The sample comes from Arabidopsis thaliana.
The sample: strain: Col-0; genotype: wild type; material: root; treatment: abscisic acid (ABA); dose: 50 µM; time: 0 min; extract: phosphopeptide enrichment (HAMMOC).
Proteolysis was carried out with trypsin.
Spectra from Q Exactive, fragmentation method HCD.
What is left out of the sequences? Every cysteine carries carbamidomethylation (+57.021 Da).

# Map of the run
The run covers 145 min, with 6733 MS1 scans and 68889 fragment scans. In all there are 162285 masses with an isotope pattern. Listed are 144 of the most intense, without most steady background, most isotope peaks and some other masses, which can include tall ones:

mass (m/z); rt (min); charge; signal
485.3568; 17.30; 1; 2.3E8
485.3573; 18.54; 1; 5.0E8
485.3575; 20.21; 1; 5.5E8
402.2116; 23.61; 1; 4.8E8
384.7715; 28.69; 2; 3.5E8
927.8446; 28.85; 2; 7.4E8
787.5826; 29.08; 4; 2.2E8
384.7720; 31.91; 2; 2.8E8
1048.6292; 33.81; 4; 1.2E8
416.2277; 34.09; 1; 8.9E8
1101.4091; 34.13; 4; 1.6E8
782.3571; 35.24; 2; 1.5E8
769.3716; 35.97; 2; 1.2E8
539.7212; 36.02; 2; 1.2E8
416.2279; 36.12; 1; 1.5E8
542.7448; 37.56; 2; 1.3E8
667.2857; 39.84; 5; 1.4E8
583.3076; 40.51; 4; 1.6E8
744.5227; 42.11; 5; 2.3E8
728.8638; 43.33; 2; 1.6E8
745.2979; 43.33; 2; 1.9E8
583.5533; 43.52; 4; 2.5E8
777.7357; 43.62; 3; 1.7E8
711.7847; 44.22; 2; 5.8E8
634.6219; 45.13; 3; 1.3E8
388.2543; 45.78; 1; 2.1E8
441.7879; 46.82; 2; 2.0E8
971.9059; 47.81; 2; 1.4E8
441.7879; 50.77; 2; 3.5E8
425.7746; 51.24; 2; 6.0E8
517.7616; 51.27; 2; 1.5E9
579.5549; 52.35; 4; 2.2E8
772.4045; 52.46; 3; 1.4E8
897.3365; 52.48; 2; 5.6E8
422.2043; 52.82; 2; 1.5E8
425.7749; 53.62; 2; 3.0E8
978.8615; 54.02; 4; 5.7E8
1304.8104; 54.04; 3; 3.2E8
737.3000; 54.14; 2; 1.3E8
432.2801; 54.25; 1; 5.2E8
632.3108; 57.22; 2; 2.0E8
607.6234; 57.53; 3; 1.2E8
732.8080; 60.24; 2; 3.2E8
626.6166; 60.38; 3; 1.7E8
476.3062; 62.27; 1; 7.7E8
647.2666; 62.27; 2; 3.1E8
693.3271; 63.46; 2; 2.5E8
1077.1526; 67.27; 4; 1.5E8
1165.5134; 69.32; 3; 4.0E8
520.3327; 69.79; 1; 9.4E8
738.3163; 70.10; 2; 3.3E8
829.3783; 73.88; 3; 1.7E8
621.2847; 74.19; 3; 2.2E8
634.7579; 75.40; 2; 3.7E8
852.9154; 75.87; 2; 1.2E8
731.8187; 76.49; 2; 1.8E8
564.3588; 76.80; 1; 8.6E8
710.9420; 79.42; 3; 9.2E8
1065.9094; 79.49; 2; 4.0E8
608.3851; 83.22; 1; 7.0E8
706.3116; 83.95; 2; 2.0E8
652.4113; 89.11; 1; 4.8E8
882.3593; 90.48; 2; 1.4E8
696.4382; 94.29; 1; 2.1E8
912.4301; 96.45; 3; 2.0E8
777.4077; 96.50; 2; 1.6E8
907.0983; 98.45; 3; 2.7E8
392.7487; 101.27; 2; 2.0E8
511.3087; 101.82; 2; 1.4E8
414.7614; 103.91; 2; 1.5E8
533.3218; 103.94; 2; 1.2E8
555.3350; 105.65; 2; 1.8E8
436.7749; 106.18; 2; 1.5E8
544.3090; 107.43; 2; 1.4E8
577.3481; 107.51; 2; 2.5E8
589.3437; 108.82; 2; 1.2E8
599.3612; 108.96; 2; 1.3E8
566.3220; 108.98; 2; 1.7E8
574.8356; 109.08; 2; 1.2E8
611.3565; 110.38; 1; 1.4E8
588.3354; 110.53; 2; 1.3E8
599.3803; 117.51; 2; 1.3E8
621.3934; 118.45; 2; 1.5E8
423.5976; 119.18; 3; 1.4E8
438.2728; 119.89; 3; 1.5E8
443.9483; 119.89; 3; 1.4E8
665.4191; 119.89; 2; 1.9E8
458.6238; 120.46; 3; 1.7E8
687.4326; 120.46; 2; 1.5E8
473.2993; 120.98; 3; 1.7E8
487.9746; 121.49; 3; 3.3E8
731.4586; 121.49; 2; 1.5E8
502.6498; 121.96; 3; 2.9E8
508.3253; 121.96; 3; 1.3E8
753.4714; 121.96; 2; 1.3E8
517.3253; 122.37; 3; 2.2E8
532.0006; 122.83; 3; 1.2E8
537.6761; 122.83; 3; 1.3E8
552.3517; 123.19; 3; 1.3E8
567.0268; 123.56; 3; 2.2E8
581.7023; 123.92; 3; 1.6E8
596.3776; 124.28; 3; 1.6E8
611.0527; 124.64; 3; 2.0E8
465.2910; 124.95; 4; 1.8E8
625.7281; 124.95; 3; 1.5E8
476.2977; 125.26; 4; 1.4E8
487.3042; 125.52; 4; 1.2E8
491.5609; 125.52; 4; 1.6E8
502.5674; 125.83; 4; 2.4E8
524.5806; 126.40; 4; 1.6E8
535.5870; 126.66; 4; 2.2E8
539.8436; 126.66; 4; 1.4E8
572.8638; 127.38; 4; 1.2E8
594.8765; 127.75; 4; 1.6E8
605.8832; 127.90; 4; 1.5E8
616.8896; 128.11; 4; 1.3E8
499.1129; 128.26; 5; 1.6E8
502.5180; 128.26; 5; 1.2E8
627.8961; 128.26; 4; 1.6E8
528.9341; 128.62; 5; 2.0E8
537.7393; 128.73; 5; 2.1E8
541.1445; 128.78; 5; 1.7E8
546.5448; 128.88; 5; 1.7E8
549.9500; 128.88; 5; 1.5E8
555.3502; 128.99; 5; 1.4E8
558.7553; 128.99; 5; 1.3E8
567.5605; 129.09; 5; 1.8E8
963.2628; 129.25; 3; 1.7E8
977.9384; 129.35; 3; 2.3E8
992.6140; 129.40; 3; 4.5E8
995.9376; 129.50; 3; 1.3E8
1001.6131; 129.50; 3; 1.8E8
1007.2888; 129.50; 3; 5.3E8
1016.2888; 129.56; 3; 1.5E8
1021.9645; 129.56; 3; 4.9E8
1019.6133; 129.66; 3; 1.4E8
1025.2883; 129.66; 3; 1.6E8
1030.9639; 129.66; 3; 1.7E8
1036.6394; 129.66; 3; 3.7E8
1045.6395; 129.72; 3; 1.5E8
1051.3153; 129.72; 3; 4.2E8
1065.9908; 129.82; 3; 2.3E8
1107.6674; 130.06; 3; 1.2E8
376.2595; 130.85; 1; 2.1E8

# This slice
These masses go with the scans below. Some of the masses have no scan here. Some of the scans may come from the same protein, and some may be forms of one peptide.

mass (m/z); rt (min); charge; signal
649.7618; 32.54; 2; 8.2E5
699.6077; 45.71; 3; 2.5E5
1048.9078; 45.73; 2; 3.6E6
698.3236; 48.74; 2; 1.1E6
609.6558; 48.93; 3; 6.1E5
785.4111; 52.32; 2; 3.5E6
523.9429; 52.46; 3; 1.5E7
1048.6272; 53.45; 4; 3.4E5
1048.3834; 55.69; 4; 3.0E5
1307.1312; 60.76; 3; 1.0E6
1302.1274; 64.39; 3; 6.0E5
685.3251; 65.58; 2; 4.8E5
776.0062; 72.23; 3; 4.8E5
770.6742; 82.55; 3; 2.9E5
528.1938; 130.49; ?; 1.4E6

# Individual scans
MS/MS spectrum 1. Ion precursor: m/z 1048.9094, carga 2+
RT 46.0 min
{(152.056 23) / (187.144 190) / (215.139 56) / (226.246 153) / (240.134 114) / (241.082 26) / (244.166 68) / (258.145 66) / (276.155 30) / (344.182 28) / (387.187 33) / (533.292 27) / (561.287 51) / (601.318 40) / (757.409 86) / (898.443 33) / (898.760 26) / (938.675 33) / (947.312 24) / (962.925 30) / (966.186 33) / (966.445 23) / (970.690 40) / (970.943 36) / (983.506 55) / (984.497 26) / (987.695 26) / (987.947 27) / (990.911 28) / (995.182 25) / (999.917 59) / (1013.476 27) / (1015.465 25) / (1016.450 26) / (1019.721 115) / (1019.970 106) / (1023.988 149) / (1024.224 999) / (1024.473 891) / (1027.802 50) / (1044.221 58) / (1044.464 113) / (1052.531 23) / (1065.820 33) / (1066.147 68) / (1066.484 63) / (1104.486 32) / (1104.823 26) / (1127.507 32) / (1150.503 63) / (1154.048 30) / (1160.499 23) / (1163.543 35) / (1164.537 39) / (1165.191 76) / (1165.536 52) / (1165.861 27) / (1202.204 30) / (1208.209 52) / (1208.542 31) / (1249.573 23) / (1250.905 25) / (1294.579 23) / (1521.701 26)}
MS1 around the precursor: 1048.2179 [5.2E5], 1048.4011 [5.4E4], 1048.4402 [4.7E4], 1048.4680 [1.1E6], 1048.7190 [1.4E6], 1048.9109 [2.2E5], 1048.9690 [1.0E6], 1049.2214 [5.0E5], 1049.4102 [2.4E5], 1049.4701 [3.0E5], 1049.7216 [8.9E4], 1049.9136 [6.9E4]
Peptide call: EEDDDDEVS[Phospho]PEPVSTEPK
Confidence: probable
Protein: hypothetical protein (AT9943_LOCUS10863, A0A7G2EK67)
Ions assigned: 241.082 b2-H2O, 244.166 y2, 561.287 y5, 757.409 y7, 947.312 b8, 983.506 y9, 999.917 precursor-H3PO4++, 1052.531 y10-H3PO4, 1150.503 y10, 1249.573 y11

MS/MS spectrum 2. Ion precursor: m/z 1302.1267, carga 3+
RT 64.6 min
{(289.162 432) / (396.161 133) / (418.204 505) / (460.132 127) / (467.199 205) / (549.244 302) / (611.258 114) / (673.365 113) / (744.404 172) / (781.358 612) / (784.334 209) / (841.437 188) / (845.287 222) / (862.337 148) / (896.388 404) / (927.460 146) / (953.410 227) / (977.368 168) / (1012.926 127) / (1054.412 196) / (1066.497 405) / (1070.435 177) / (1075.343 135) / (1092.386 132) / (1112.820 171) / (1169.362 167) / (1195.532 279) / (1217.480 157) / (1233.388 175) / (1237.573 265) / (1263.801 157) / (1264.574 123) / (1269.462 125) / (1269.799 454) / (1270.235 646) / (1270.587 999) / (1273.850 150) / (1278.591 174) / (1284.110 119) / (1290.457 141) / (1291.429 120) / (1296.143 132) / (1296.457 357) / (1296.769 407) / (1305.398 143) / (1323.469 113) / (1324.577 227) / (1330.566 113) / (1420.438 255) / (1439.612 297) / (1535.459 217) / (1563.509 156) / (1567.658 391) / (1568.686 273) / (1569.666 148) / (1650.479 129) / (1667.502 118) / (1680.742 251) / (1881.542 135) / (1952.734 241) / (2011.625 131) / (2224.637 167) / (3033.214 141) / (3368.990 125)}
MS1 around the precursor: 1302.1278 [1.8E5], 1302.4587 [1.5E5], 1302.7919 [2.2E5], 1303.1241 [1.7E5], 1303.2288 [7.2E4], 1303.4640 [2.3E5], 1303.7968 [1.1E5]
Peptide call: SGGGHAGSGLN[Deamidated]GIEEDGALDNDDDDDDDDDDS[Phospho]EMENR
Confidence: probable
Protein: BZIP protein, putative; 48652-45869 (At1g52320, Q9C824)
Ions assigned: 289.162 y2, 396.161 b5, 418.204 y3, 460.132 int DNDD, 467.199 b6, 549.244 y4, 611.258 b8, 781.358 b10, 784.334 b18++, 845.287 y6, 862.337 y7-H3PO4, 896.388 b11, 953.410 b12, 977.368 y8-H3PO4, 1012.926 b22++, 1066.497 b13, 1070.435 b23++, 1075.343 y8, 1092.386 y9-H3PO4, 1112.820 y18++, 1169.362 y19++, 1195.532 b14, 1233.388 y21++, 1269.462 precursor-H3PO4+++, 1269.799 precursor-H3PO4+++ 13C, 1296.143 precursor-H2O+++, 1296.457 precursor-NH3+++, 1305.398 y10, 1324.577 b15, 1420.438 y11, 1439.612 b16, 1535.459 y12, 1567.658 b18, 1650.479 y13, 1667.502 y14-H3PO4, 1680.742 b19, 2011.625 y17-H3PO4, 2224.637 y18

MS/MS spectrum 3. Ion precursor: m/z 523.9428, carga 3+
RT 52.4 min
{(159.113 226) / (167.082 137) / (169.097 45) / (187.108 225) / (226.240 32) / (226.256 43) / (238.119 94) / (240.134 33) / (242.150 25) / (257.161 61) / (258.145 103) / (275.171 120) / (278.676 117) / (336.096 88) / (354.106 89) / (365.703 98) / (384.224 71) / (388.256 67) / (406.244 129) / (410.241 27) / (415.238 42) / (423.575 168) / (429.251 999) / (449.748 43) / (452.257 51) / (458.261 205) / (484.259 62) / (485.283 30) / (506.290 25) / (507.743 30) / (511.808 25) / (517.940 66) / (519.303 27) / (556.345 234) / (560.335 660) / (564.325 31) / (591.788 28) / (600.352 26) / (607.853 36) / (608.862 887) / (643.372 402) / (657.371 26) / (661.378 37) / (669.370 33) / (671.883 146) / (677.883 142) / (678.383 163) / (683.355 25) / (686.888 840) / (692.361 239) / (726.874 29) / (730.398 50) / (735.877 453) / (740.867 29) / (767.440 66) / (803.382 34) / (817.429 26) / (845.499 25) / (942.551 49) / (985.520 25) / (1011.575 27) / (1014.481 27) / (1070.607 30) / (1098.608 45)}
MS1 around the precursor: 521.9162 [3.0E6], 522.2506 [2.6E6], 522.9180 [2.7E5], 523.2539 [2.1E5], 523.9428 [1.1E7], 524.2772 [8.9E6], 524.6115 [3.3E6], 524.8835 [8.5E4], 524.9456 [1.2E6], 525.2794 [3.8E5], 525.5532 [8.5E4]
Peptide call: VSS[Phospho]PPRVPNPAIQK
Confidence: secure
Protein: BZIP protein, putative; 48652-45869 (At1g52320, Q9C824)
Ions assigned: 159.113 a2, 169.097 b2-H2O, 187.108 b2, 242.150 int IQ, 257.161 y2-H2O, 258.145 y2-NH3, 275.171 y2, 278.676 y5++, 336.096 b3-H2O, 354.106 b3, 384.224 y7++, 388.256 y3, 406.244 y11+++, 410.241 int PAIQ, 507.743 b9++, 511.808 y9++, 517.940 precursor-H2O+++, 556.345 y5, 560.335 y10++, 564.325 int PRVPN, 591.788 b11++, 600.352 y11-NH3++, 608.862 y11++, 643.372 y12-H3PO4++, 661.378 int PPRVPN, 683.355 y12-H2O++, 686.888 y13-H3PO4++, 692.361 y12++, 726.874 y13-H2O++, 735.877 y13++, 767.440 y7, 803.382 b7, 1014.481 b9

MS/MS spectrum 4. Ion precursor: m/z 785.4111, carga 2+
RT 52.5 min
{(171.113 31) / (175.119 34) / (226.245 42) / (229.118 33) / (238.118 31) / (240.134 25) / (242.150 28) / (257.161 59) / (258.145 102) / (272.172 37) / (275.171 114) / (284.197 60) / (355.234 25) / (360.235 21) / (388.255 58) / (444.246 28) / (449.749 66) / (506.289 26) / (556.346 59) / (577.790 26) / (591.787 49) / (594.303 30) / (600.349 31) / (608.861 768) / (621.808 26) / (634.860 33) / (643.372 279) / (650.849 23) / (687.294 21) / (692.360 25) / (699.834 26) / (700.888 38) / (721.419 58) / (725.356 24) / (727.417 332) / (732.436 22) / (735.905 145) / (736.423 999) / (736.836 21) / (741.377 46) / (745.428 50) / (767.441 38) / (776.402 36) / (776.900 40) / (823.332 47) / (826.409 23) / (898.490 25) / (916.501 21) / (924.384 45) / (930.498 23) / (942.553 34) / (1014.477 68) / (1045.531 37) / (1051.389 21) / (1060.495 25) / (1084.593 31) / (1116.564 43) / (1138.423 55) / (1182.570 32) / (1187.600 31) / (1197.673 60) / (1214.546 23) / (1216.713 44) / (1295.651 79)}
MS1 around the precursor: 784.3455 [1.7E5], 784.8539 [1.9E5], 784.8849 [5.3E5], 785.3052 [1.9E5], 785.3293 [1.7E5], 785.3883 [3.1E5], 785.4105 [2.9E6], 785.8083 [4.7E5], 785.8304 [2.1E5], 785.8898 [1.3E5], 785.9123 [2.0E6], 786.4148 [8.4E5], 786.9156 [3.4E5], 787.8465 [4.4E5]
The same neutral mass as scan 3, in a different charge state and at about the same time. Recurring here: scan 3's b9, b11++, y2, y3, y5, y7, y11++ and y12++.
Peptide call: VSS[Phospho]PPRVPNPAIQK
Confidence: probable
Protein: BZIP protein, putative; 48652-45869 (At1g52320, Q9C824)
Ions assigned: 242.150 int IQ, 257.161 y2-H2O, 258.145 y2-NH3, 275.171 y2, 388.255 y3, 556.346 y5, 591.787 b11++, 600.349 y11-NH3++, 608.861 y11++, 643.372 y12-H3PO4++, 692.360 y12++, 736.423 precursor-H3PO4++, 767.441 y7, 776.402 precursor-H2O++, 776.900 precursor-NH3++, 916.501 b9-H3PO4, 1014.477 b9, 1084.593 b11-H3PO4, 1182.570 b11, 1197.673 b12-H3PO4, 1216.713 y11, 1295.651 b12

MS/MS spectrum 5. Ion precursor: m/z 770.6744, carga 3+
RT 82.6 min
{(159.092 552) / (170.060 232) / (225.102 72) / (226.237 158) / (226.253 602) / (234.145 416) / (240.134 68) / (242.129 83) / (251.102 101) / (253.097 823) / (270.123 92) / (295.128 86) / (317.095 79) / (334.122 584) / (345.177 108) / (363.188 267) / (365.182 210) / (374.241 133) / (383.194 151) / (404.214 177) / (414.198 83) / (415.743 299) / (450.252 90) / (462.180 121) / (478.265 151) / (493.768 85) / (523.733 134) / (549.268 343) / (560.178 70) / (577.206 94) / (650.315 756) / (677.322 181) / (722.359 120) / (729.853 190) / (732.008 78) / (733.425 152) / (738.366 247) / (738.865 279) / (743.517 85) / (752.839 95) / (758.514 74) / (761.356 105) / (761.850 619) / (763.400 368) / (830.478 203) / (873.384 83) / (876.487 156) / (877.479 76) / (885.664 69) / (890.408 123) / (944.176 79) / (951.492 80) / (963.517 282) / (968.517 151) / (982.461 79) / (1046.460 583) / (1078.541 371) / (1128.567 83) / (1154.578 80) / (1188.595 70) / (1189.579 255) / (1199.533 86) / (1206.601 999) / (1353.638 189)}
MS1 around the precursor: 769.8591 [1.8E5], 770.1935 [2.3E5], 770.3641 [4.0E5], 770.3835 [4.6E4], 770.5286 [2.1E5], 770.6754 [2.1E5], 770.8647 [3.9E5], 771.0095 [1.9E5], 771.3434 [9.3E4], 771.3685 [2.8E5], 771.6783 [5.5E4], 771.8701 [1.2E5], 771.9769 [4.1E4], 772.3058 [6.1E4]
Peptide call: AASTTGMSSM[Oxidation]VADSS[Phospho]PPYVNLK
Confidence: uncertain
Close rivals: AASTTGM[Oxidation]SSMVADSS[Phospho]PPYVNLK (outside chance)
Protein: hypothetical protein (AT9943_LOCUS10863, A0A7G2EK67)
Ions assigned for the first candidate: 374.241 y3, 414.198 b5-H2O, 415.743 y7++, 450.252 y8-H3PO4++, 493.768 y9-H3PO4++, 733.425 y6, 830.478 y7, 1199.533 y10
Likely interfering peptide: WM[Oxidation]QDSLITWESK/2 at m/z 770.36, with 234.145 y2, 334.122 b2, 363.188 y3, 462.180 b3, 549.268 y4, 577.206 b4, 650.315 y5, 763.400 y6, 876.487 y7, 890.408 b7, 963.517 y8, 1078.541 y9, 1206.601 y10, 1353.638 y11

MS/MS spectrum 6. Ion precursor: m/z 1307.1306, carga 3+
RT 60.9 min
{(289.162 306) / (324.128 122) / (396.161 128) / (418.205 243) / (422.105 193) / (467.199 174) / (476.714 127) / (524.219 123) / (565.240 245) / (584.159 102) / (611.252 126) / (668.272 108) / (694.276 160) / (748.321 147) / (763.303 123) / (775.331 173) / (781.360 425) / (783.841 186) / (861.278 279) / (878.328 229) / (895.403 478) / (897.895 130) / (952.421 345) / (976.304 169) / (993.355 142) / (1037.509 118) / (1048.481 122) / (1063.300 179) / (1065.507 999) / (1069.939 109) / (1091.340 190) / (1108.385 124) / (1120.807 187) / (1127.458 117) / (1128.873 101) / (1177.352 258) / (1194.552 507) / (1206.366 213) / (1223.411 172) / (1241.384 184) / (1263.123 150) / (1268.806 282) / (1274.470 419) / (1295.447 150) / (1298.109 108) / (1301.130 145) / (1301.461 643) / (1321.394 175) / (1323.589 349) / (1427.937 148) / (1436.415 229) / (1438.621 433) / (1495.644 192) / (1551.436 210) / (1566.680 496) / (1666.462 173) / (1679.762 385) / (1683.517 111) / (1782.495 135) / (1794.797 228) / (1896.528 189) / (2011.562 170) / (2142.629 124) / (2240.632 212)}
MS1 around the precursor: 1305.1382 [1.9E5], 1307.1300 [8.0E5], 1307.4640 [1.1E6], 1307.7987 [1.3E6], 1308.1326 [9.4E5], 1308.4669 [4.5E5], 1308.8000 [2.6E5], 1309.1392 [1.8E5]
Compared with scan 2, the neutral mass is about 15.01 Da heavier. Recurring here: that scan's b5, b6, b8, b10, y2 and y3.
Peptide call: SGGGHAGSGLNGIEEDGALDNDDDDDDDDDDS[Phospho]EM[Oxidation]ENR
Confidence: secure
Protein: BZIP protein, putative; 48652-45869 (At1g52320, Q9C824)
Ions assigned: 289.162 y2, 396.161 b5, 418.205 y3, 467.199 b6, 476.714 b12++, 524.219 b7, 565.240 y4, 611.252 b8, 668.272 b9, 694.276 y5, 748.321 b17++, 763.303 y6-H3PO4, 775.331 b18-NH3++, 781.360 b10, 783.841 b18++, 861.278 y6, 878.328 y7-H3PO4, 895.403 b11, 897.895 b20++, 952.421 b12, 976.304 y7, 993.355 y8-H3PO4, 1037.509 a13, 1048.481 b13-NH3, 1063.300 y17++, 1065.507 b13, 1069.939 b23++, 1091.340 y8, 1108.385 y9-H3PO4, 1120.807 y18++, 1127.458 b24++, 1177.352 y19++, 1194.552 b14, 1206.366 y9, 1223.411 y10-H3PO4, 1241.384 y21++, 1274.470 precursor-H3PO4+++, 1301.130 precursor-H2O+++, 1301.461 precursor-NH3+++, 1321.394 y10, 1323.589 b15, 1427.937 y24++, 1436.415 y11, 1438.621 b16, 1495.644 b17, 1551.436 y12, 1566.680 b18, 1666.462 y13, 1679.762 b19, 1683.517 y14-H3PO4, 1794.797 b20, 1896.528 y15, 2011.562 y16, 2142.629 y18-H3PO4, 2240.632 y18

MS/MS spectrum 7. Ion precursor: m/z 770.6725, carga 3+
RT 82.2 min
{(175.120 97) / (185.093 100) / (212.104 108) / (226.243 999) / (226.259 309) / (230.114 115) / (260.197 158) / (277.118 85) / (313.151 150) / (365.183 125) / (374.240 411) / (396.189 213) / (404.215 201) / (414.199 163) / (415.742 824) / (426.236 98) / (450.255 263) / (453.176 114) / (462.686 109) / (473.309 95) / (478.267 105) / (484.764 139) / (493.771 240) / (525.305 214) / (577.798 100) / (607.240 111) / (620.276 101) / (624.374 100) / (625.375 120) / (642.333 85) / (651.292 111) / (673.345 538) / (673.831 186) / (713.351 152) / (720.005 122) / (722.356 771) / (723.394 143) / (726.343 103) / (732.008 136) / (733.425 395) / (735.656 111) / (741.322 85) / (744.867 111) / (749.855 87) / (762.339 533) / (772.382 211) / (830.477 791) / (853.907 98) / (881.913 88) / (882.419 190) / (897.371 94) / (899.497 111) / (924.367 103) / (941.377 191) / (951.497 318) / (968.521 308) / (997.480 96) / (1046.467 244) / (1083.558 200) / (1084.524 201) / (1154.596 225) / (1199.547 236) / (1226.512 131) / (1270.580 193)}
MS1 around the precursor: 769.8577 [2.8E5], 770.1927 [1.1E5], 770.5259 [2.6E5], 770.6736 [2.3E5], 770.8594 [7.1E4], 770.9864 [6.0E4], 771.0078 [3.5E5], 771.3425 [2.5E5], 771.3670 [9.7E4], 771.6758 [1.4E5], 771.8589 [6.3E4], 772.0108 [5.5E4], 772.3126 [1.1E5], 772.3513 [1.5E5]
Peptide call: AASTTGMSSM[Oxidation]VADSS[Phospho]PPYVNLK
Confidence: probable
Close rivals: AASTTGM[Oxidation]SSMVADSS[Phospho]PPYVNLK (outside chance)
Protein: hypothetical protein (AT9943_LOCUS10863, A0A7G2EK67)
Ions assigned for the first candidate: 212.104 b3-H2O, 230.114 b3, 260.197 y2, 313.151 b4-H2O, 374.240 y3, 414.199 b5-H2O, 415.742 y7++, 450.255 y8-H3PO4++, 473.309 y4, 493.771 y9-H3PO4++, 620.276 b7, 733.425 y6, 830.477 y7, 899.497 y8-H3PO4, 941.377 b10, 997.480 y8, 1084.524 y9, 1199.547 y10, 1226.512 b13, 1270.580 y11

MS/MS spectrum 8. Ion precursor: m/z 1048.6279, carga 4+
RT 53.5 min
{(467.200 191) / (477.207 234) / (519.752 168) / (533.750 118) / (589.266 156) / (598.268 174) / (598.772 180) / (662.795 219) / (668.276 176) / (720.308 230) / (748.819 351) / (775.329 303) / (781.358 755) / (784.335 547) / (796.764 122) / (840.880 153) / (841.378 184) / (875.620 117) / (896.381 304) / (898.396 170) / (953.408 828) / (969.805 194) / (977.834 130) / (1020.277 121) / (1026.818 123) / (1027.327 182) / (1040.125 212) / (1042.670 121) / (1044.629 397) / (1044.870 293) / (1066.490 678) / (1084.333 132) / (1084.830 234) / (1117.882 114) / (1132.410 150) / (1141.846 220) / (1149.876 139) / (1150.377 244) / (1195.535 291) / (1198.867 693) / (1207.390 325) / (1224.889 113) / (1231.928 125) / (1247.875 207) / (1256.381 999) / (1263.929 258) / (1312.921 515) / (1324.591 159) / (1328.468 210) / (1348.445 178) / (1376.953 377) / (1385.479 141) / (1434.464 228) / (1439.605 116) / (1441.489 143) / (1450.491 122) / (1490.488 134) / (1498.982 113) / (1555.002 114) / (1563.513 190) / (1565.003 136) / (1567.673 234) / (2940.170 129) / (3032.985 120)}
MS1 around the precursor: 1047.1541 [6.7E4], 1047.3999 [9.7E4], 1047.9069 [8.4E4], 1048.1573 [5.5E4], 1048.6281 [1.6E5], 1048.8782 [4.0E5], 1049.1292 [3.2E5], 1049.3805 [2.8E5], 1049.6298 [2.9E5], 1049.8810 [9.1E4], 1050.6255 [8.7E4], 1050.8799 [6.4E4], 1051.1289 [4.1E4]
Against scan 6, this peptide measures about 272.11 Da heavier. Recurring here: scan 6's b6, b9 and b10.
Peptide call: SGGGHAGSGLN[Deamidated]GIEEDGALDNDDDDDDDDDDS[Phospho]EM[Oxidation]ENRDR
Confidence: probable
Protein: BZIP protein, putative; 48652-45869 (At1g52320, Q9C824)
Ions assigned: 467.200 b6, 477.207 b12++, 533.750 b13++, 589.266 b14-H2O++, 598.268 b14++, 598.772 b14++ 13C, 662.795 b15++, 668.276 b9, 720.308 b16++, 748.819 b17++, 775.329 b18-H2O++, 781.358 b10, 784.335 b18++, 796.764 y12++, 840.880 b19++, 841.378 b19++ 13C, 875.620 y21+++, 896.381 b11, 898.396 b20++, 953.408 b12, 977.834 y16-H3PO4++, 1026.818 y16++, 1027.327 y16++ 13C, 1042.670 y26+++, 1066.490 b13, 1084.333 y17++, 1084.830 y17++ 13C, 1132.410 y8, 1141.846 y18++, 1149.876 y19-H3PO4++, 1150.377 y19-H3PO4++ 13C, 1195.535 b14, 1198.867 y19++, 1207.390 y20-H3PO4++, 1247.875 y20-NH3++, 1256.381 y20++, 1263.929 y21-H3PO4++, 1312.921 y21++, 1324.591 b15, 1348.445 y22++, 1376.953 y23++, 1385.479 y24-H3PO4++, 1434.464 y24++, 1439.605 b16, 1490.488 y25-NH3++, 1498.982 y25++, 1555.002 y26-NH3++, 1563.513 y26++, 1567.673 b18

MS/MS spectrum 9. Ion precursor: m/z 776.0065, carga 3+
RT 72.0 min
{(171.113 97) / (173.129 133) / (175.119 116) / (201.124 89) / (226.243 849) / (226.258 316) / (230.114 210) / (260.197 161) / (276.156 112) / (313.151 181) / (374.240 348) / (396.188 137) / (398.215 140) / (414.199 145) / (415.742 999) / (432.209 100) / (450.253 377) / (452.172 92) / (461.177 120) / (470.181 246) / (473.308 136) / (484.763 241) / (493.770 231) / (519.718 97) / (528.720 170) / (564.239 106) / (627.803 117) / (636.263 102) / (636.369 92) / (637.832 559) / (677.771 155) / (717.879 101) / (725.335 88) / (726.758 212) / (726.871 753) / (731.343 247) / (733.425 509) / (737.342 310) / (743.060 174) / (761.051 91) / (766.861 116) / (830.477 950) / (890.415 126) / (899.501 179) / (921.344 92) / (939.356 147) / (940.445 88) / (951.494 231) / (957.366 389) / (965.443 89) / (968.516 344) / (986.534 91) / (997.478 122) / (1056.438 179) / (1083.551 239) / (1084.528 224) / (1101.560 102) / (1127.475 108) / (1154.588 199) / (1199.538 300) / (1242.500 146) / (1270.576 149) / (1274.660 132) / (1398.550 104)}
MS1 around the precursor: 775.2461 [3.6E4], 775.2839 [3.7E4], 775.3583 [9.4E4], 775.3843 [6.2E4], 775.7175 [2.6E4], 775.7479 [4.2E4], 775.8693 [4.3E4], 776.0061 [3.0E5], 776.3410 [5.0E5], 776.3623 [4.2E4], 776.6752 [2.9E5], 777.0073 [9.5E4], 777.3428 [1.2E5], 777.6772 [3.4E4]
Against scan 7, the neutral mass is about 16.00 Da heavier. The peaks in common include scan 7's y3, y4, y6, y7, y7++, y8, y10 and y11. Shifted by that mass: scan 7's b7 to 636.263, b10 to 957.366, b13 to 1242.500.
Peptide call: AASTTGM[Oxidation]SSM[Oxidation]VADSS[Phospho]PPYVNLK
Confidence: secure
Protein: hypothetical protein (AT9943_LOCUS10863, A0A7G2EK67)
Ions assigned: 171.113 int VA, 230.114 b3, 260.197 y2, 313.151 b4-H2O, 374.240 y3, 414.199 b5-H2O, 415.742 y7++, 432.209 b5, 450.253 y8-H3PO4++, 473.308 y4, 493.770 y9-H3PO4++, 636.263 b7, 636.369 y5, 733.425 y6, 830.477 y7, 899.501 y8-H3PO4, 939.356 b10-H2O, 957.366 b10, 986.534 y9-H3PO4, 997.478 y8, 1056.438 b11, 1101.560 y10-H3PO4, 1127.475 b12, 1199.538 y10, 1242.500 b13, 1270.576 y11, 1398.550 b15-H3PO4

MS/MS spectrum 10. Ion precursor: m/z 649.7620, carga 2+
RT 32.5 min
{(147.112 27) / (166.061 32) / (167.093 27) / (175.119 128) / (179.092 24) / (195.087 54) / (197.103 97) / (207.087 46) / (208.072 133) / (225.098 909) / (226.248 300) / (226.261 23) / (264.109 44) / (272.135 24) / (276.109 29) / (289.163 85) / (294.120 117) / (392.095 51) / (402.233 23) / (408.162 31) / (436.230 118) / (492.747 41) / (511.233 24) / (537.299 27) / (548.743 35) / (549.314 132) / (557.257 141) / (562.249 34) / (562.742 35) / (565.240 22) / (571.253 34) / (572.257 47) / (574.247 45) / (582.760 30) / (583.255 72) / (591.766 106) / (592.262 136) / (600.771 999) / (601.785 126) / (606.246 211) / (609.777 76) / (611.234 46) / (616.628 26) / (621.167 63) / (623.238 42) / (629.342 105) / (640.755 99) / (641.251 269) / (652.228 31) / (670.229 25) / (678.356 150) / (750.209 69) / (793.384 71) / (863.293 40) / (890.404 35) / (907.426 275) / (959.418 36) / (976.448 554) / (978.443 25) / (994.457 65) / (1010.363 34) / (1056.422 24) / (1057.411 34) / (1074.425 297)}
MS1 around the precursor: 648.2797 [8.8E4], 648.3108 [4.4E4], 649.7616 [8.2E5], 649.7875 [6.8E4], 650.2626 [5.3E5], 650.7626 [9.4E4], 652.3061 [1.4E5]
Peptide call: SHS[Phospho]NDELFNR
Confidence: secure
Protein: hypothetical protein (AT9943_LOCUS10863, A0A7G2EK67)
Ions assigned: 175.119 y1, 197.103 a2, 207.087 b2-H2O, 225.098 b2, 272.135 y2-NH3, 289.163 y2, 294.120 b3-H3PO4, 392.095 b3, 408.162 b4-H3PO4, 436.230 y3, 549.314 y4, 557.257 y9-H3PO4++, 600.771 precursor-H3PO4++, 606.246 y9++, 621.167 b5, 640.755 precursor-H2O++, 641.251 precursor-NH3++, 652.228 b6-H3PO4, 678.356 y5, 750.209 b6, 793.384 y6, 863.293 b7, 890.404 y7-NH3, 907.426 y7, 976.448 y8-H3PO4, 1010.363 b8, 1056.422 y8-H2O, 1074.425 y8

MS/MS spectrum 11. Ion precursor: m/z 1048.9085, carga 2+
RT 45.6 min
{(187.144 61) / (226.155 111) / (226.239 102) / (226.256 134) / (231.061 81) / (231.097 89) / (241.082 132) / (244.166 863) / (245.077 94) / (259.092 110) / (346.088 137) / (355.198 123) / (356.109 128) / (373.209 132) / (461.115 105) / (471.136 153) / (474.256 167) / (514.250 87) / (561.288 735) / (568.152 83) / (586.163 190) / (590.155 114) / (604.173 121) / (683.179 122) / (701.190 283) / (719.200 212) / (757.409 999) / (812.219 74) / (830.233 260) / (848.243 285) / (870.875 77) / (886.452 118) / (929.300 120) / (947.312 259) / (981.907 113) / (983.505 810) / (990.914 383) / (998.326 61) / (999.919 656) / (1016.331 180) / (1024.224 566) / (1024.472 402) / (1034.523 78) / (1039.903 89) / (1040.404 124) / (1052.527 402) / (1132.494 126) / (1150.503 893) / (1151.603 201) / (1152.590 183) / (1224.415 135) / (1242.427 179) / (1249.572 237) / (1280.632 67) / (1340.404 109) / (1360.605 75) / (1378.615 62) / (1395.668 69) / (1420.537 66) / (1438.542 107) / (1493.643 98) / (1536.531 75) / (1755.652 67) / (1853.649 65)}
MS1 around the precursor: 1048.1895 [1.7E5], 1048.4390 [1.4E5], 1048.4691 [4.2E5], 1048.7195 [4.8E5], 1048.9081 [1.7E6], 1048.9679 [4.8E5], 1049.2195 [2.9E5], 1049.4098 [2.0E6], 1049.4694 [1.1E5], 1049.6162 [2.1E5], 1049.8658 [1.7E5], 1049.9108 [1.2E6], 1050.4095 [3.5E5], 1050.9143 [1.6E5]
The same precursor as scan 1 and at about the same time. The peaks in common include that scan's b8, y2, y5, y7, y9, y10 and y11.
Peptide call: EEDDDDEVS[Phospho]PEPVSTEPK
Confidence: secure
Protein: hypothetical protein (AT9943_LOCUS10863, A0A7G2EK67)
Ions assigned: 226.155 y2-H2O, 231.061 int DD, 231.097 a2, 241.082 b2-H2O, 244.166 y2, 245.077 int ED, 259.092 b2, 346.088 int DDD, 355.198 y3-H2O, 356.109 b3-H2O, 373.209 y3, 461.115 int DDDD, 471.136 b4-H2O, 474.256 y4, 514.250 int PVSTE, 561.288 y5, 586.163 b5-H2O, 604.173 b5, 701.190 b6-H2O, 719.200 b6, 757.409 y7, 830.233 b7-H2O, 848.243 b7, 870.875 y16-H3PO4++, 886.452 y8, 929.300 b8-H2O, 947.312 b8, 983.505 y9, 999.919 precursor-H3PO4++, 1016.331 b9-H3PO4, 1039.903 precursor-H2O++, 1040.404 precursor-NH3++, 1052.527 y10-H3PO4, 1132.494 y10-H2O, 1150.503 y10, 1151.603 y11-H3PO4, 1242.427 b11-H3PO4, 1249.572 y11, 1280.632 y12-H3PO4, 1340.404 b11, 1360.605 y12-H2O, 1378.615 y12, 1395.668 y13-H3PO4, 1438.542 b13-H3PO4, 1493.643 y13, 1536.531 b13, 1853.649 b16

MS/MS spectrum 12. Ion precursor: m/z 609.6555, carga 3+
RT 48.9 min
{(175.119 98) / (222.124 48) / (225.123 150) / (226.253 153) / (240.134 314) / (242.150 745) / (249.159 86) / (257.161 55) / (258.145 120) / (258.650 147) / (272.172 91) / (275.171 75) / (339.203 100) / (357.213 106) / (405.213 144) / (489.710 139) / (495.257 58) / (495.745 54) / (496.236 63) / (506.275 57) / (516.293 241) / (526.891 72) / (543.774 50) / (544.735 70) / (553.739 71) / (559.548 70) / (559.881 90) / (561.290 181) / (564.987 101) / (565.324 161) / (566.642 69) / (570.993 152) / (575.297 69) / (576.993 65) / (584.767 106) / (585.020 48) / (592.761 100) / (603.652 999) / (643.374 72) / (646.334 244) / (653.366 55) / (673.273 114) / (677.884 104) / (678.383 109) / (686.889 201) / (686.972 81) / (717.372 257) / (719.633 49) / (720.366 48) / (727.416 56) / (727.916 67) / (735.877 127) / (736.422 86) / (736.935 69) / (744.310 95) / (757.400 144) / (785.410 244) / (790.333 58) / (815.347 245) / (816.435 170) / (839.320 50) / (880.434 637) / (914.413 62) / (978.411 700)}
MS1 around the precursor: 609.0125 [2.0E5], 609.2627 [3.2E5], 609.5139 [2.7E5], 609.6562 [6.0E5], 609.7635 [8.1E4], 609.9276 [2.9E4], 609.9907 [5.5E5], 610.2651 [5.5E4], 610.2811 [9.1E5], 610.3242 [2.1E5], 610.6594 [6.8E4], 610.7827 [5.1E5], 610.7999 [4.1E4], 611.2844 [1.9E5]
Peptide call: EKVSS[Phospho]PPRVPNPAIQK
Confidence: probable
Protein: BZIP protein, putative; 48652-45869 (At1g52320, Q9C824)
Ions assigned: 240.134 b2-H2O, 257.161 y2-H2O, 258.145 b2, 275.171 y2, 339.203 b3-H2O, 357.213 b3, 566.642 y15+++, 576.993 precursor-H3PO4+++, 603.652 precursor-H2O+++, 643.374 y12-H3PO4++, 653.366 y6-NH3, 686.889 y13-H3PO4++, 727.916 b14-H3PO4++, 735.877 y13++, 736.422 y14-H3PO4++, 785.410 y14++

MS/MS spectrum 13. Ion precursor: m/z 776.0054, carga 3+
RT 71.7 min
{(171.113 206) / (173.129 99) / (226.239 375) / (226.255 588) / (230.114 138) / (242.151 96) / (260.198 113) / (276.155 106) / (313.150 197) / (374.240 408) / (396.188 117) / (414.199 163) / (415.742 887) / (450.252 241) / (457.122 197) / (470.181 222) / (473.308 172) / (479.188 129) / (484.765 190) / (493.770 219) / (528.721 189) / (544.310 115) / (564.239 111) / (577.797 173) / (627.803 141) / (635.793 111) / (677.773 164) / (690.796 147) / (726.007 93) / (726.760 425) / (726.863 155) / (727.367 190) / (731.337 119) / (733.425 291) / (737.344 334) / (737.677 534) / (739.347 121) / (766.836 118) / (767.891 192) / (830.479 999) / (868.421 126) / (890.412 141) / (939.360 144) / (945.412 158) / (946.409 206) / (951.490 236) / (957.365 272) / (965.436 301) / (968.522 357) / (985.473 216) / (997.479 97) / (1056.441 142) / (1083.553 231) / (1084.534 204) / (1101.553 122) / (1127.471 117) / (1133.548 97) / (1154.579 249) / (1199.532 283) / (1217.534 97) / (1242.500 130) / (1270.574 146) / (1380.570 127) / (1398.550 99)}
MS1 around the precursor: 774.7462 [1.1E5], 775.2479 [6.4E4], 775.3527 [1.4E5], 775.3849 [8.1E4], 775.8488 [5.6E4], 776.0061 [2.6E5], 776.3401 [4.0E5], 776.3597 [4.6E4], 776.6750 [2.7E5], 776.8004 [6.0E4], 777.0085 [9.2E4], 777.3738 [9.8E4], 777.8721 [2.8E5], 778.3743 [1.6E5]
Same precursor as scan 9 and at about the same time. Recurring here: that scan's y3, y4, y6, y7, y7++, y8, y10 and y11.
Peptide call: AASTTGM[Oxidation]SSM[Oxidation]VADSS[Phospho]PPYVNLK
Confidence: secure
Protein: hypothetical protein (AT9943_LOCUS10863, A0A7G2EK67)
Ions assigned: 230.114 b3, 260.198 y2, 313.150 b4-H2O, 374.240 y3, 414.199 b5-H2O, 415.742 y7++, 450.252 y8-H3PO4++, 473.308 y4, 493.770 y9-H3PO4++, 635.793 y11++, 733.425 y6, 830.479 y7, 939.360 b10-H2O, 957.365 b10, 997.479 y8, 1056.441 b11, 1101.553 y10-H3PO4, 1127.471 b12, 1199.532 y10, 1242.500 b13, 1270.574 y11, 1398.550 b15-H3PO4

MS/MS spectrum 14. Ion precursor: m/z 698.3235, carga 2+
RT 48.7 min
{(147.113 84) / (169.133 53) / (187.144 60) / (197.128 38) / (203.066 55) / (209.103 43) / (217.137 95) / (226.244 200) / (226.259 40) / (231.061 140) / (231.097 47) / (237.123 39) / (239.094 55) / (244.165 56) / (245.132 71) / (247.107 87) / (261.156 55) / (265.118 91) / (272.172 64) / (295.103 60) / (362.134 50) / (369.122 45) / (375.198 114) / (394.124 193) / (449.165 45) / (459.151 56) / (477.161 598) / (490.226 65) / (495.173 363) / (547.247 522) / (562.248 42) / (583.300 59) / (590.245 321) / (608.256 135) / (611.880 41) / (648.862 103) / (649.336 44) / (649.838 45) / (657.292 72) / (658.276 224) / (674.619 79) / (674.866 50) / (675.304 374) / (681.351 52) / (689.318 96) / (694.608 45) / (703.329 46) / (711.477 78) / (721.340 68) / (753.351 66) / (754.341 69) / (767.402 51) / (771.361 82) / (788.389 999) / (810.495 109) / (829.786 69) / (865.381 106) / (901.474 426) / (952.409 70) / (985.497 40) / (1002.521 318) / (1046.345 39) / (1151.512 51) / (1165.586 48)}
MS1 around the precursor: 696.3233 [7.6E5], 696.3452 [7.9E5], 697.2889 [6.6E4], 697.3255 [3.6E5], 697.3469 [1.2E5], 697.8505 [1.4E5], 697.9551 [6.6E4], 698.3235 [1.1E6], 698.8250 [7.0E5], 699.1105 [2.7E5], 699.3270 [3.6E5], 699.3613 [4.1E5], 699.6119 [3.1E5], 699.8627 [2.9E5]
Peptide call: DDYTILQGDNNK
Confidence: secure
Protein: Protein NETWORKED 1D (NET1D, F4HZB5)
Ions assigned: 147.113 y1, 203.066 a2, 231.061 b2, 237.123 int YT-CO, 247.107 int YT-H2O, 261.156 y2, 265.118 int YT, 375.198 y3, 394.124 b3, 477.161 b4-H2O, 490.226 y4, 495.173 b4, 547.247 y5, 583.300 y10++, 590.245 b5-H2O, 608.256 b5, 657.292 y6-H2O, 658.276 y6-NH3, 675.304 y6, 689.318 precursor-H2O++, 703.329 b6-H2O, 721.340 b6, 771.361 y7-NH3, 788.389 y7, 901.474 y8, 985.497 y9-NH3, 1002.521 y9, 1165.586 y10

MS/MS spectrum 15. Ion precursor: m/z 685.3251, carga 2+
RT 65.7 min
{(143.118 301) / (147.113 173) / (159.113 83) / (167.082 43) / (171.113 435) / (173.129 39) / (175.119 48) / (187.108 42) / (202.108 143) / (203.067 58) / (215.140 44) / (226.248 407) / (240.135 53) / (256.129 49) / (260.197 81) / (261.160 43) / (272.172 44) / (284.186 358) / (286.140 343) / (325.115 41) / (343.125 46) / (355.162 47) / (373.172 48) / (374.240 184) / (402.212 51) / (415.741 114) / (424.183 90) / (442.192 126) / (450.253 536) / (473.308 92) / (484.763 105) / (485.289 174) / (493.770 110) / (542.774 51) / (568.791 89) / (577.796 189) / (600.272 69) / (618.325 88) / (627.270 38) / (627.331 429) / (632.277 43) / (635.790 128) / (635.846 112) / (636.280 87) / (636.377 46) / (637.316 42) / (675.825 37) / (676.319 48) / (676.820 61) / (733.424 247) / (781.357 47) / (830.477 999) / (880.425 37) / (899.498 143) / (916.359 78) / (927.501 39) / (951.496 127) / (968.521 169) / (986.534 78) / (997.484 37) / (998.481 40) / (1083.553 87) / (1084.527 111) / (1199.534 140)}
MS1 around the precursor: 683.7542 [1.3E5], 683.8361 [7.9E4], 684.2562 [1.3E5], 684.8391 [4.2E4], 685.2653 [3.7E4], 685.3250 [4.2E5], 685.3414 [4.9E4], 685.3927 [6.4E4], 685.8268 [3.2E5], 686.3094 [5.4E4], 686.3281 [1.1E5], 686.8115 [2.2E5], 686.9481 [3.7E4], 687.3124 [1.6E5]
Compared with scan 7, this peptide measures about 940.36 Da lighter. The peaks in common include that scan's y2, y3, y4, y6, y7, y7++, y8 and y10.
Peptide call: VADSS[Phospho]PPYVNLK
Confidence: secure
Protein: hypothetical protein (AT9943_LOCUS10863, A0A7G2EK67)
Ions assigned: 143.118 a2, 147.113 y1, 171.113 b2, 203.067 int DS, 260.197 y2, 286.140 b3, 355.162 b4-H2O, 373.172 b4, 374.240 y3, 415.741 y7++, 442.192 b5-H3PO4, 450.253 y8-H3PO4++, 473.308 y4, 493.770 y9-H3PO4++, 600.272 y10++, 627.270 y11-NH3++, 635.790 y11++, 636.377 y5, 676.319 precursor-H2O++, 676.820 precursor-H2O++ 13C, 733.424 y6, 830.477 y7, 899.498 y8-H3PO4, 986.534 y9-H3PO4, 997.484 y8, 998.481 y8 13C, 1199.534 y10

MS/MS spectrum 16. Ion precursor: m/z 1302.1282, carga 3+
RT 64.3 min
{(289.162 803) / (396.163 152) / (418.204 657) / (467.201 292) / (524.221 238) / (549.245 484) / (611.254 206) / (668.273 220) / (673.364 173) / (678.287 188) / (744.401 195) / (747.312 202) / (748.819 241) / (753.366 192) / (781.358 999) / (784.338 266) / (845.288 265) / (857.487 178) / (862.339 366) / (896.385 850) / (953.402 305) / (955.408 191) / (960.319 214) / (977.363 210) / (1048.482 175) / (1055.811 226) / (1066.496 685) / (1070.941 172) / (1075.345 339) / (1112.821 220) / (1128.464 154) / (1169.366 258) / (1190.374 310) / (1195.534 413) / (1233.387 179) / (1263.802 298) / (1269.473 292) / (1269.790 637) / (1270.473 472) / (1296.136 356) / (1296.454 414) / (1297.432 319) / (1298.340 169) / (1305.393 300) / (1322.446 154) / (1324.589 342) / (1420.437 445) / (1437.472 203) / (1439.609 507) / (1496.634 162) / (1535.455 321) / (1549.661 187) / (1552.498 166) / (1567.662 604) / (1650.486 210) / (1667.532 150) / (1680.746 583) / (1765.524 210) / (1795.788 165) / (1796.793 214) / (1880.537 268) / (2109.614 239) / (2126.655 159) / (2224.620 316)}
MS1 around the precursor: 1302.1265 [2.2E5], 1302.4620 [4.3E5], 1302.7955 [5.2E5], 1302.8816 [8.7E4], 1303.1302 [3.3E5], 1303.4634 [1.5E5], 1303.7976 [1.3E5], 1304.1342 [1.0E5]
Same precursor as scan 2 and at about the same time. Recurring here: that scan's y10, y11, y12, y13, y18, y18++, y19++ and y21++.
Peptide call: SGGGHAGSGLN[Deamidated]GIEEDGALDNDDDDDDDDDDS[Phospho]EMENR
Confidence: probable
Protein: BZIP protein, putative; 48652-45869 (At1g52320, Q9C824)
Ions assigned: 289.162 y2, 396.163 b5, 418.204 y3, 467.201 b6, 524.221 b7, 549.245 y4, 611.254 b8, 668.273 b9, 678.287 y5, 747.312 y6-H3PO4, 748.819 b17++, 753.366 a10, 781.358 b10, 784.338 b18++, 845.288 y6, 862.339 y7-H3PO4, 896.385 b11, 953.402 b12, 955.408 b21++, 960.319 y7, 977.363 y8-H3PO4, 1048.482 b13-H2O, 1066.496 b13, 1075.345 y8, 1112.821 y18++, 1169.366 y19++, 1190.374 y9, 1195.534 b14, 1233.387 y21++, 1269.473 precursor-H3PO4+++, 1296.136 precursor-H2O+++, 1296.454 precursor-NH3+++, 1305.393 y10, 1322.446 y11-H3PO4, 1324.589 b15, 1420.437 y11, 1437.472 y12-H3PO4, 1439.609 b16, 1496.634 b17, 1535.455 y12, 1549.661 b18-H2O, 1552.498 y13-H3PO4, 1567.662 b18, 1650.486 y13, 1667.532 y14-H3PO4, 1680.746 b19, 1765.524 y14, 1795.788 b20, 1796.793 b20 13C, 1880.537 y15, 2109.614 y17, 2126.655 y18-H3PO4, 2224.620 y18

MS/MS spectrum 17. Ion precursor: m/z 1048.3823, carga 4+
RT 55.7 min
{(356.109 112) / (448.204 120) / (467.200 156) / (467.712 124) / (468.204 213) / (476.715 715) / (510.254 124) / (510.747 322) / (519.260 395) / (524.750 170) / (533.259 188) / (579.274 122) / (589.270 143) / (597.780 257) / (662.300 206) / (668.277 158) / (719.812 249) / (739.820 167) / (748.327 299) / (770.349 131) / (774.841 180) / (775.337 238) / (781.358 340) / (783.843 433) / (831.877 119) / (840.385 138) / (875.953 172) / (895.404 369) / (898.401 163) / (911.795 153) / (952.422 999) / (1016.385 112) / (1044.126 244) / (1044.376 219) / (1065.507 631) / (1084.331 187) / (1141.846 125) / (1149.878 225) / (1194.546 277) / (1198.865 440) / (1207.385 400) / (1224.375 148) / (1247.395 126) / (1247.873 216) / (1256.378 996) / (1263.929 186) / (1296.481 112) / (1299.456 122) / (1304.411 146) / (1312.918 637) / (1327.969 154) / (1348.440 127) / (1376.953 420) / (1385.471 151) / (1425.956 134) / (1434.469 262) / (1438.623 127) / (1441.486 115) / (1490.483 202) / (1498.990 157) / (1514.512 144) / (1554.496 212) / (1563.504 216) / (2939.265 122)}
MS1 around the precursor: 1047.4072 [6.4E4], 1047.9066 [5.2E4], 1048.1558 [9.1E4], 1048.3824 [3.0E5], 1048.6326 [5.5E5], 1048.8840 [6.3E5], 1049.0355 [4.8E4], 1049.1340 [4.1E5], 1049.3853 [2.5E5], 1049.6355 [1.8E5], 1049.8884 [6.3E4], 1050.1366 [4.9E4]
Relative to scan 8, the neutral mass is about 0.98 Da lighter. Shared peaks include scan 8's y19++, y20++, y21++, y22++, y23++, y24++, y25++ and y26++. Shifted by that mass, divided by the ion's charge: that scan's b11 to 895.404, b12 to 952.422, b12++ to 476.715, b13 to 1065.507, b13++ to 533.259.
Peptide call: SGGGHAGSGLNGIEEDGALDNDDDDDDDDDDS[Phospho]EM[Oxidation]ENRDR
Confidence: probable
Protein: BZIP protein, putative; 48652-45869 (At1g52320, Q9C824)
Ions assigned: 448.204 b11++, 467.200 b6, 467.712 b12-H2O++, 468.204 b12-NH3++, 476.715 b12++, 524.750 b13-NH3++, 533.259 b13++, 589.270 b14-NH3++, 597.780 b14++, 662.300 b15++, 668.277 b9, 719.812 b16++, 739.820 b17-NH3++, 748.327 b17++, 774.841 b18-H2O++, 775.337 b18-NH3++, 781.358 b10, 783.843 b18++, 831.877 b19-NH3++, 840.385 b19++, 895.404 b11, 911.795 y14++, 952.422 b12, 1044.126 precursor-NH3++++, 1044.376 precursor-NH3++++ 13C, 1065.507 b13, 1084.331 y17++, 1141.846 y18++, 1149.878 y19-H3PO4++, 1194.546 b14, 1198.865 y19++, 1207.385 y20-H3PO4++, 1224.375 y20-CH4SO++, 1247.873 y20-NH3++, 1256.378 y20++, 1263.929 y21-H3PO4++, 1299.456 y22-H3PO4++, 1304.411 y21-NH3++, 1312.918 y21++, 1327.969 y23-H3PO4++, 1348.440 y22++, 1376.953 y23++, 1385.471 y24-H3PO4++, 1425.956 y24-NH3++, 1434.469 y24++, 1438.623 b16, 1490.483 y25-NH3++, 1498.990 y25++, 1514.512 y26-H3PO4++, 1554.496 y26-H2O++, 1563.504 y26++

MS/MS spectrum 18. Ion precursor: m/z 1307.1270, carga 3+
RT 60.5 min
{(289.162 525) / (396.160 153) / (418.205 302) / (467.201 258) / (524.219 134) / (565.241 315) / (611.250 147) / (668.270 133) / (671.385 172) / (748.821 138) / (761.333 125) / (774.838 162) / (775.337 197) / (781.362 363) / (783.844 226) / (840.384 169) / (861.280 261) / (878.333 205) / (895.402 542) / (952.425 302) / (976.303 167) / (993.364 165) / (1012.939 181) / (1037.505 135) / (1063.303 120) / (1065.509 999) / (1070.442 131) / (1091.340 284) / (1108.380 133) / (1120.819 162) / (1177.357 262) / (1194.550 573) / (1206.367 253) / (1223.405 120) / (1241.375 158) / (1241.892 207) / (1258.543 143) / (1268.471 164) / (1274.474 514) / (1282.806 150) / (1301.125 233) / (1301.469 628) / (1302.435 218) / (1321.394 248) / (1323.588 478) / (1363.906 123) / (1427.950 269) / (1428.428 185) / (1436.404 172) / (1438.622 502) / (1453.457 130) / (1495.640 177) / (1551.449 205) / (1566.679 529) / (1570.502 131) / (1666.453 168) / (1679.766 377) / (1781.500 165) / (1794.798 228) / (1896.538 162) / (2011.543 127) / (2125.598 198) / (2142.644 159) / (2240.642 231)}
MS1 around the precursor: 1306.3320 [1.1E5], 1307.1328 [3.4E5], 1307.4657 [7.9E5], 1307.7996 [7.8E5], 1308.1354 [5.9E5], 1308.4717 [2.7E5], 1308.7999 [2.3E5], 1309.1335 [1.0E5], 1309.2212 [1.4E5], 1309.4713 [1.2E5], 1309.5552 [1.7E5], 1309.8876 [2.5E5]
Same precursor as scan 6 and at about the same time. Shared peaks include that scan's y15, y16, y17++, y18, y18++, y19++, y21++ and y24++.
Peptide call: SGGGHAGSGLNGIEEDGALDNDDDDDDDDDDS[Phospho]EM[Oxidation]ENR
Confidence: secure
Protein: BZIP protein, putative; 48652-45869 (At1g52320, Q9C824)
Ions assigned: 289.162 y2, 396.160 b5, 418.205 y3, 467.201 b6, 524.219 b7, 565.241 y4, 611.250 b8, 668.270 b9, 774.838 b18-H2O++, 775.337 b18-NH3++, 781.362 b10, 783.844 b18++, 840.384 b19++, 861.280 y6, 878.333 y7-H3PO4, 895.402 b11, 952.425 b12, 976.303 y7, 993.364 y8-H3PO4, 1063.303 y17++, 1065.509 b13, 1091.340 y8, 1108.380 y9-H3PO4, 1120.819 y18++, 1177.357 y19++, 1194.550 b14, 1206.367 y9, 1223.405 y10-H3PO4, 1241.375 y21++, 1274.474 precursor-H3PO4+++, 1301.125 precursor-H2O+++, 1301.469 precursor-NH3+++, 1321.394 y10, 1323.588 b15, 1427.950 y24++, 1436.404 y11, 1438.622 b16, 1453.457 y12-H3PO4, 1495.640 b17, 1551.449 y12, 1566.679 b18, 1666.453 y13, 1679.766 b19, 1781.500 y14, 1794.798 b20, 1896.538 y15, 2011.543 y16, 2125.598 y17, 2142.644 y18-H3PO4, 2240.642 y18

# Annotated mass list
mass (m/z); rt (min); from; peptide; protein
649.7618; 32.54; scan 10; SHS[Phospho]NDELFNR; hypothetical protein (A0A7G2EK67)
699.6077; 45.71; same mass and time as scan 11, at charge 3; EEDDDDEVS[Phospho]PEPVSTEPK; hypothetical protein (A0A7G2EK67)
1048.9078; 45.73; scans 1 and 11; EEDDDDEVS[Phospho]PEPVSTEPK; hypothetical protein (A0A7G2EK67)
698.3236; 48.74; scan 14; DDYTILQGDNNK; NET1D
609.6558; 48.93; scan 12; EKVSS[Phospho]PPRVPNPAIQK; BZIP protein, putative; 48652-45869 (Q9C824)
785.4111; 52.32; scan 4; VSS[Phospho]PPRVPNPAIQK; BZIP protein, putative; 48652-45869 (Q9C824)
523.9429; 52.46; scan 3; VSS[Phospho]PPRVPNPAIQK; BZIP protein, putative; 48652-45869 (Q9C824)
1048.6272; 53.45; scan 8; SGGGHAGSGLN[Deamidated]GIEEDGALDNDDDDDDDDDDS[Phospho]EM[Oxidation]ENRDR; BZIP protein, putative; 48652-45869 (Q9C824)
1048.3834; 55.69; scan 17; SGGGHAGSGLNGIEEDGALDNDDDDDDDDDDS[Phospho]EM[Oxidation]ENRDR; BZIP protein, putative; 48652-45869 (Q9C824)
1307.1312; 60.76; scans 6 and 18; SGGGHAGSGLNGIEEDGALDNDDDDDDDDDDS[Phospho]EM[Oxidation]ENR; BZIP protein, putative; 48652-45869 (Q9C824)
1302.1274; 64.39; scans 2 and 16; SGGGHAGSGLN[Deamidated]GIEEDGALDNDDDDDDDDDDS[Phospho]EMENR; BZIP protein, putative; 48652-45869 (Q9C824)
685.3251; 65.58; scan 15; VADSS[Phospho]PPYVNLK; hypothetical protein (A0A7G2EK67)
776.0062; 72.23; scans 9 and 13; AASTTGM[Oxidation]SSM[Oxidation]VADSS[Phospho]PPYVNLK; hypothetical protein (A0A7G2EK67)
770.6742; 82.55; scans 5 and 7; AASTTGMSSM[Oxidation]VADSS[Phospho]PPYVNLK (site uncertain); hypothetical protein (A0A7G2EK67)
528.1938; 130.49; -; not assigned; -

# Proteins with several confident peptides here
- Scans 1, 5, 7, 9, 10, 11, 13 and 15: 4 peptides of hypothetical protein (AT9943_LOCUS10863, A0A7G2EK67). These scans cover residues 44-61, 435-456 and 911-920 of its 1033 residues.
- Scans 2, 3, 4, 6, 8, 12, 16, 17 and 18: 4 peptides of BZIP protein, putative; 48652-45869 (At1g52320, Q9C824). These scans cover residues 139-177 and 612-627 of its 798 residues.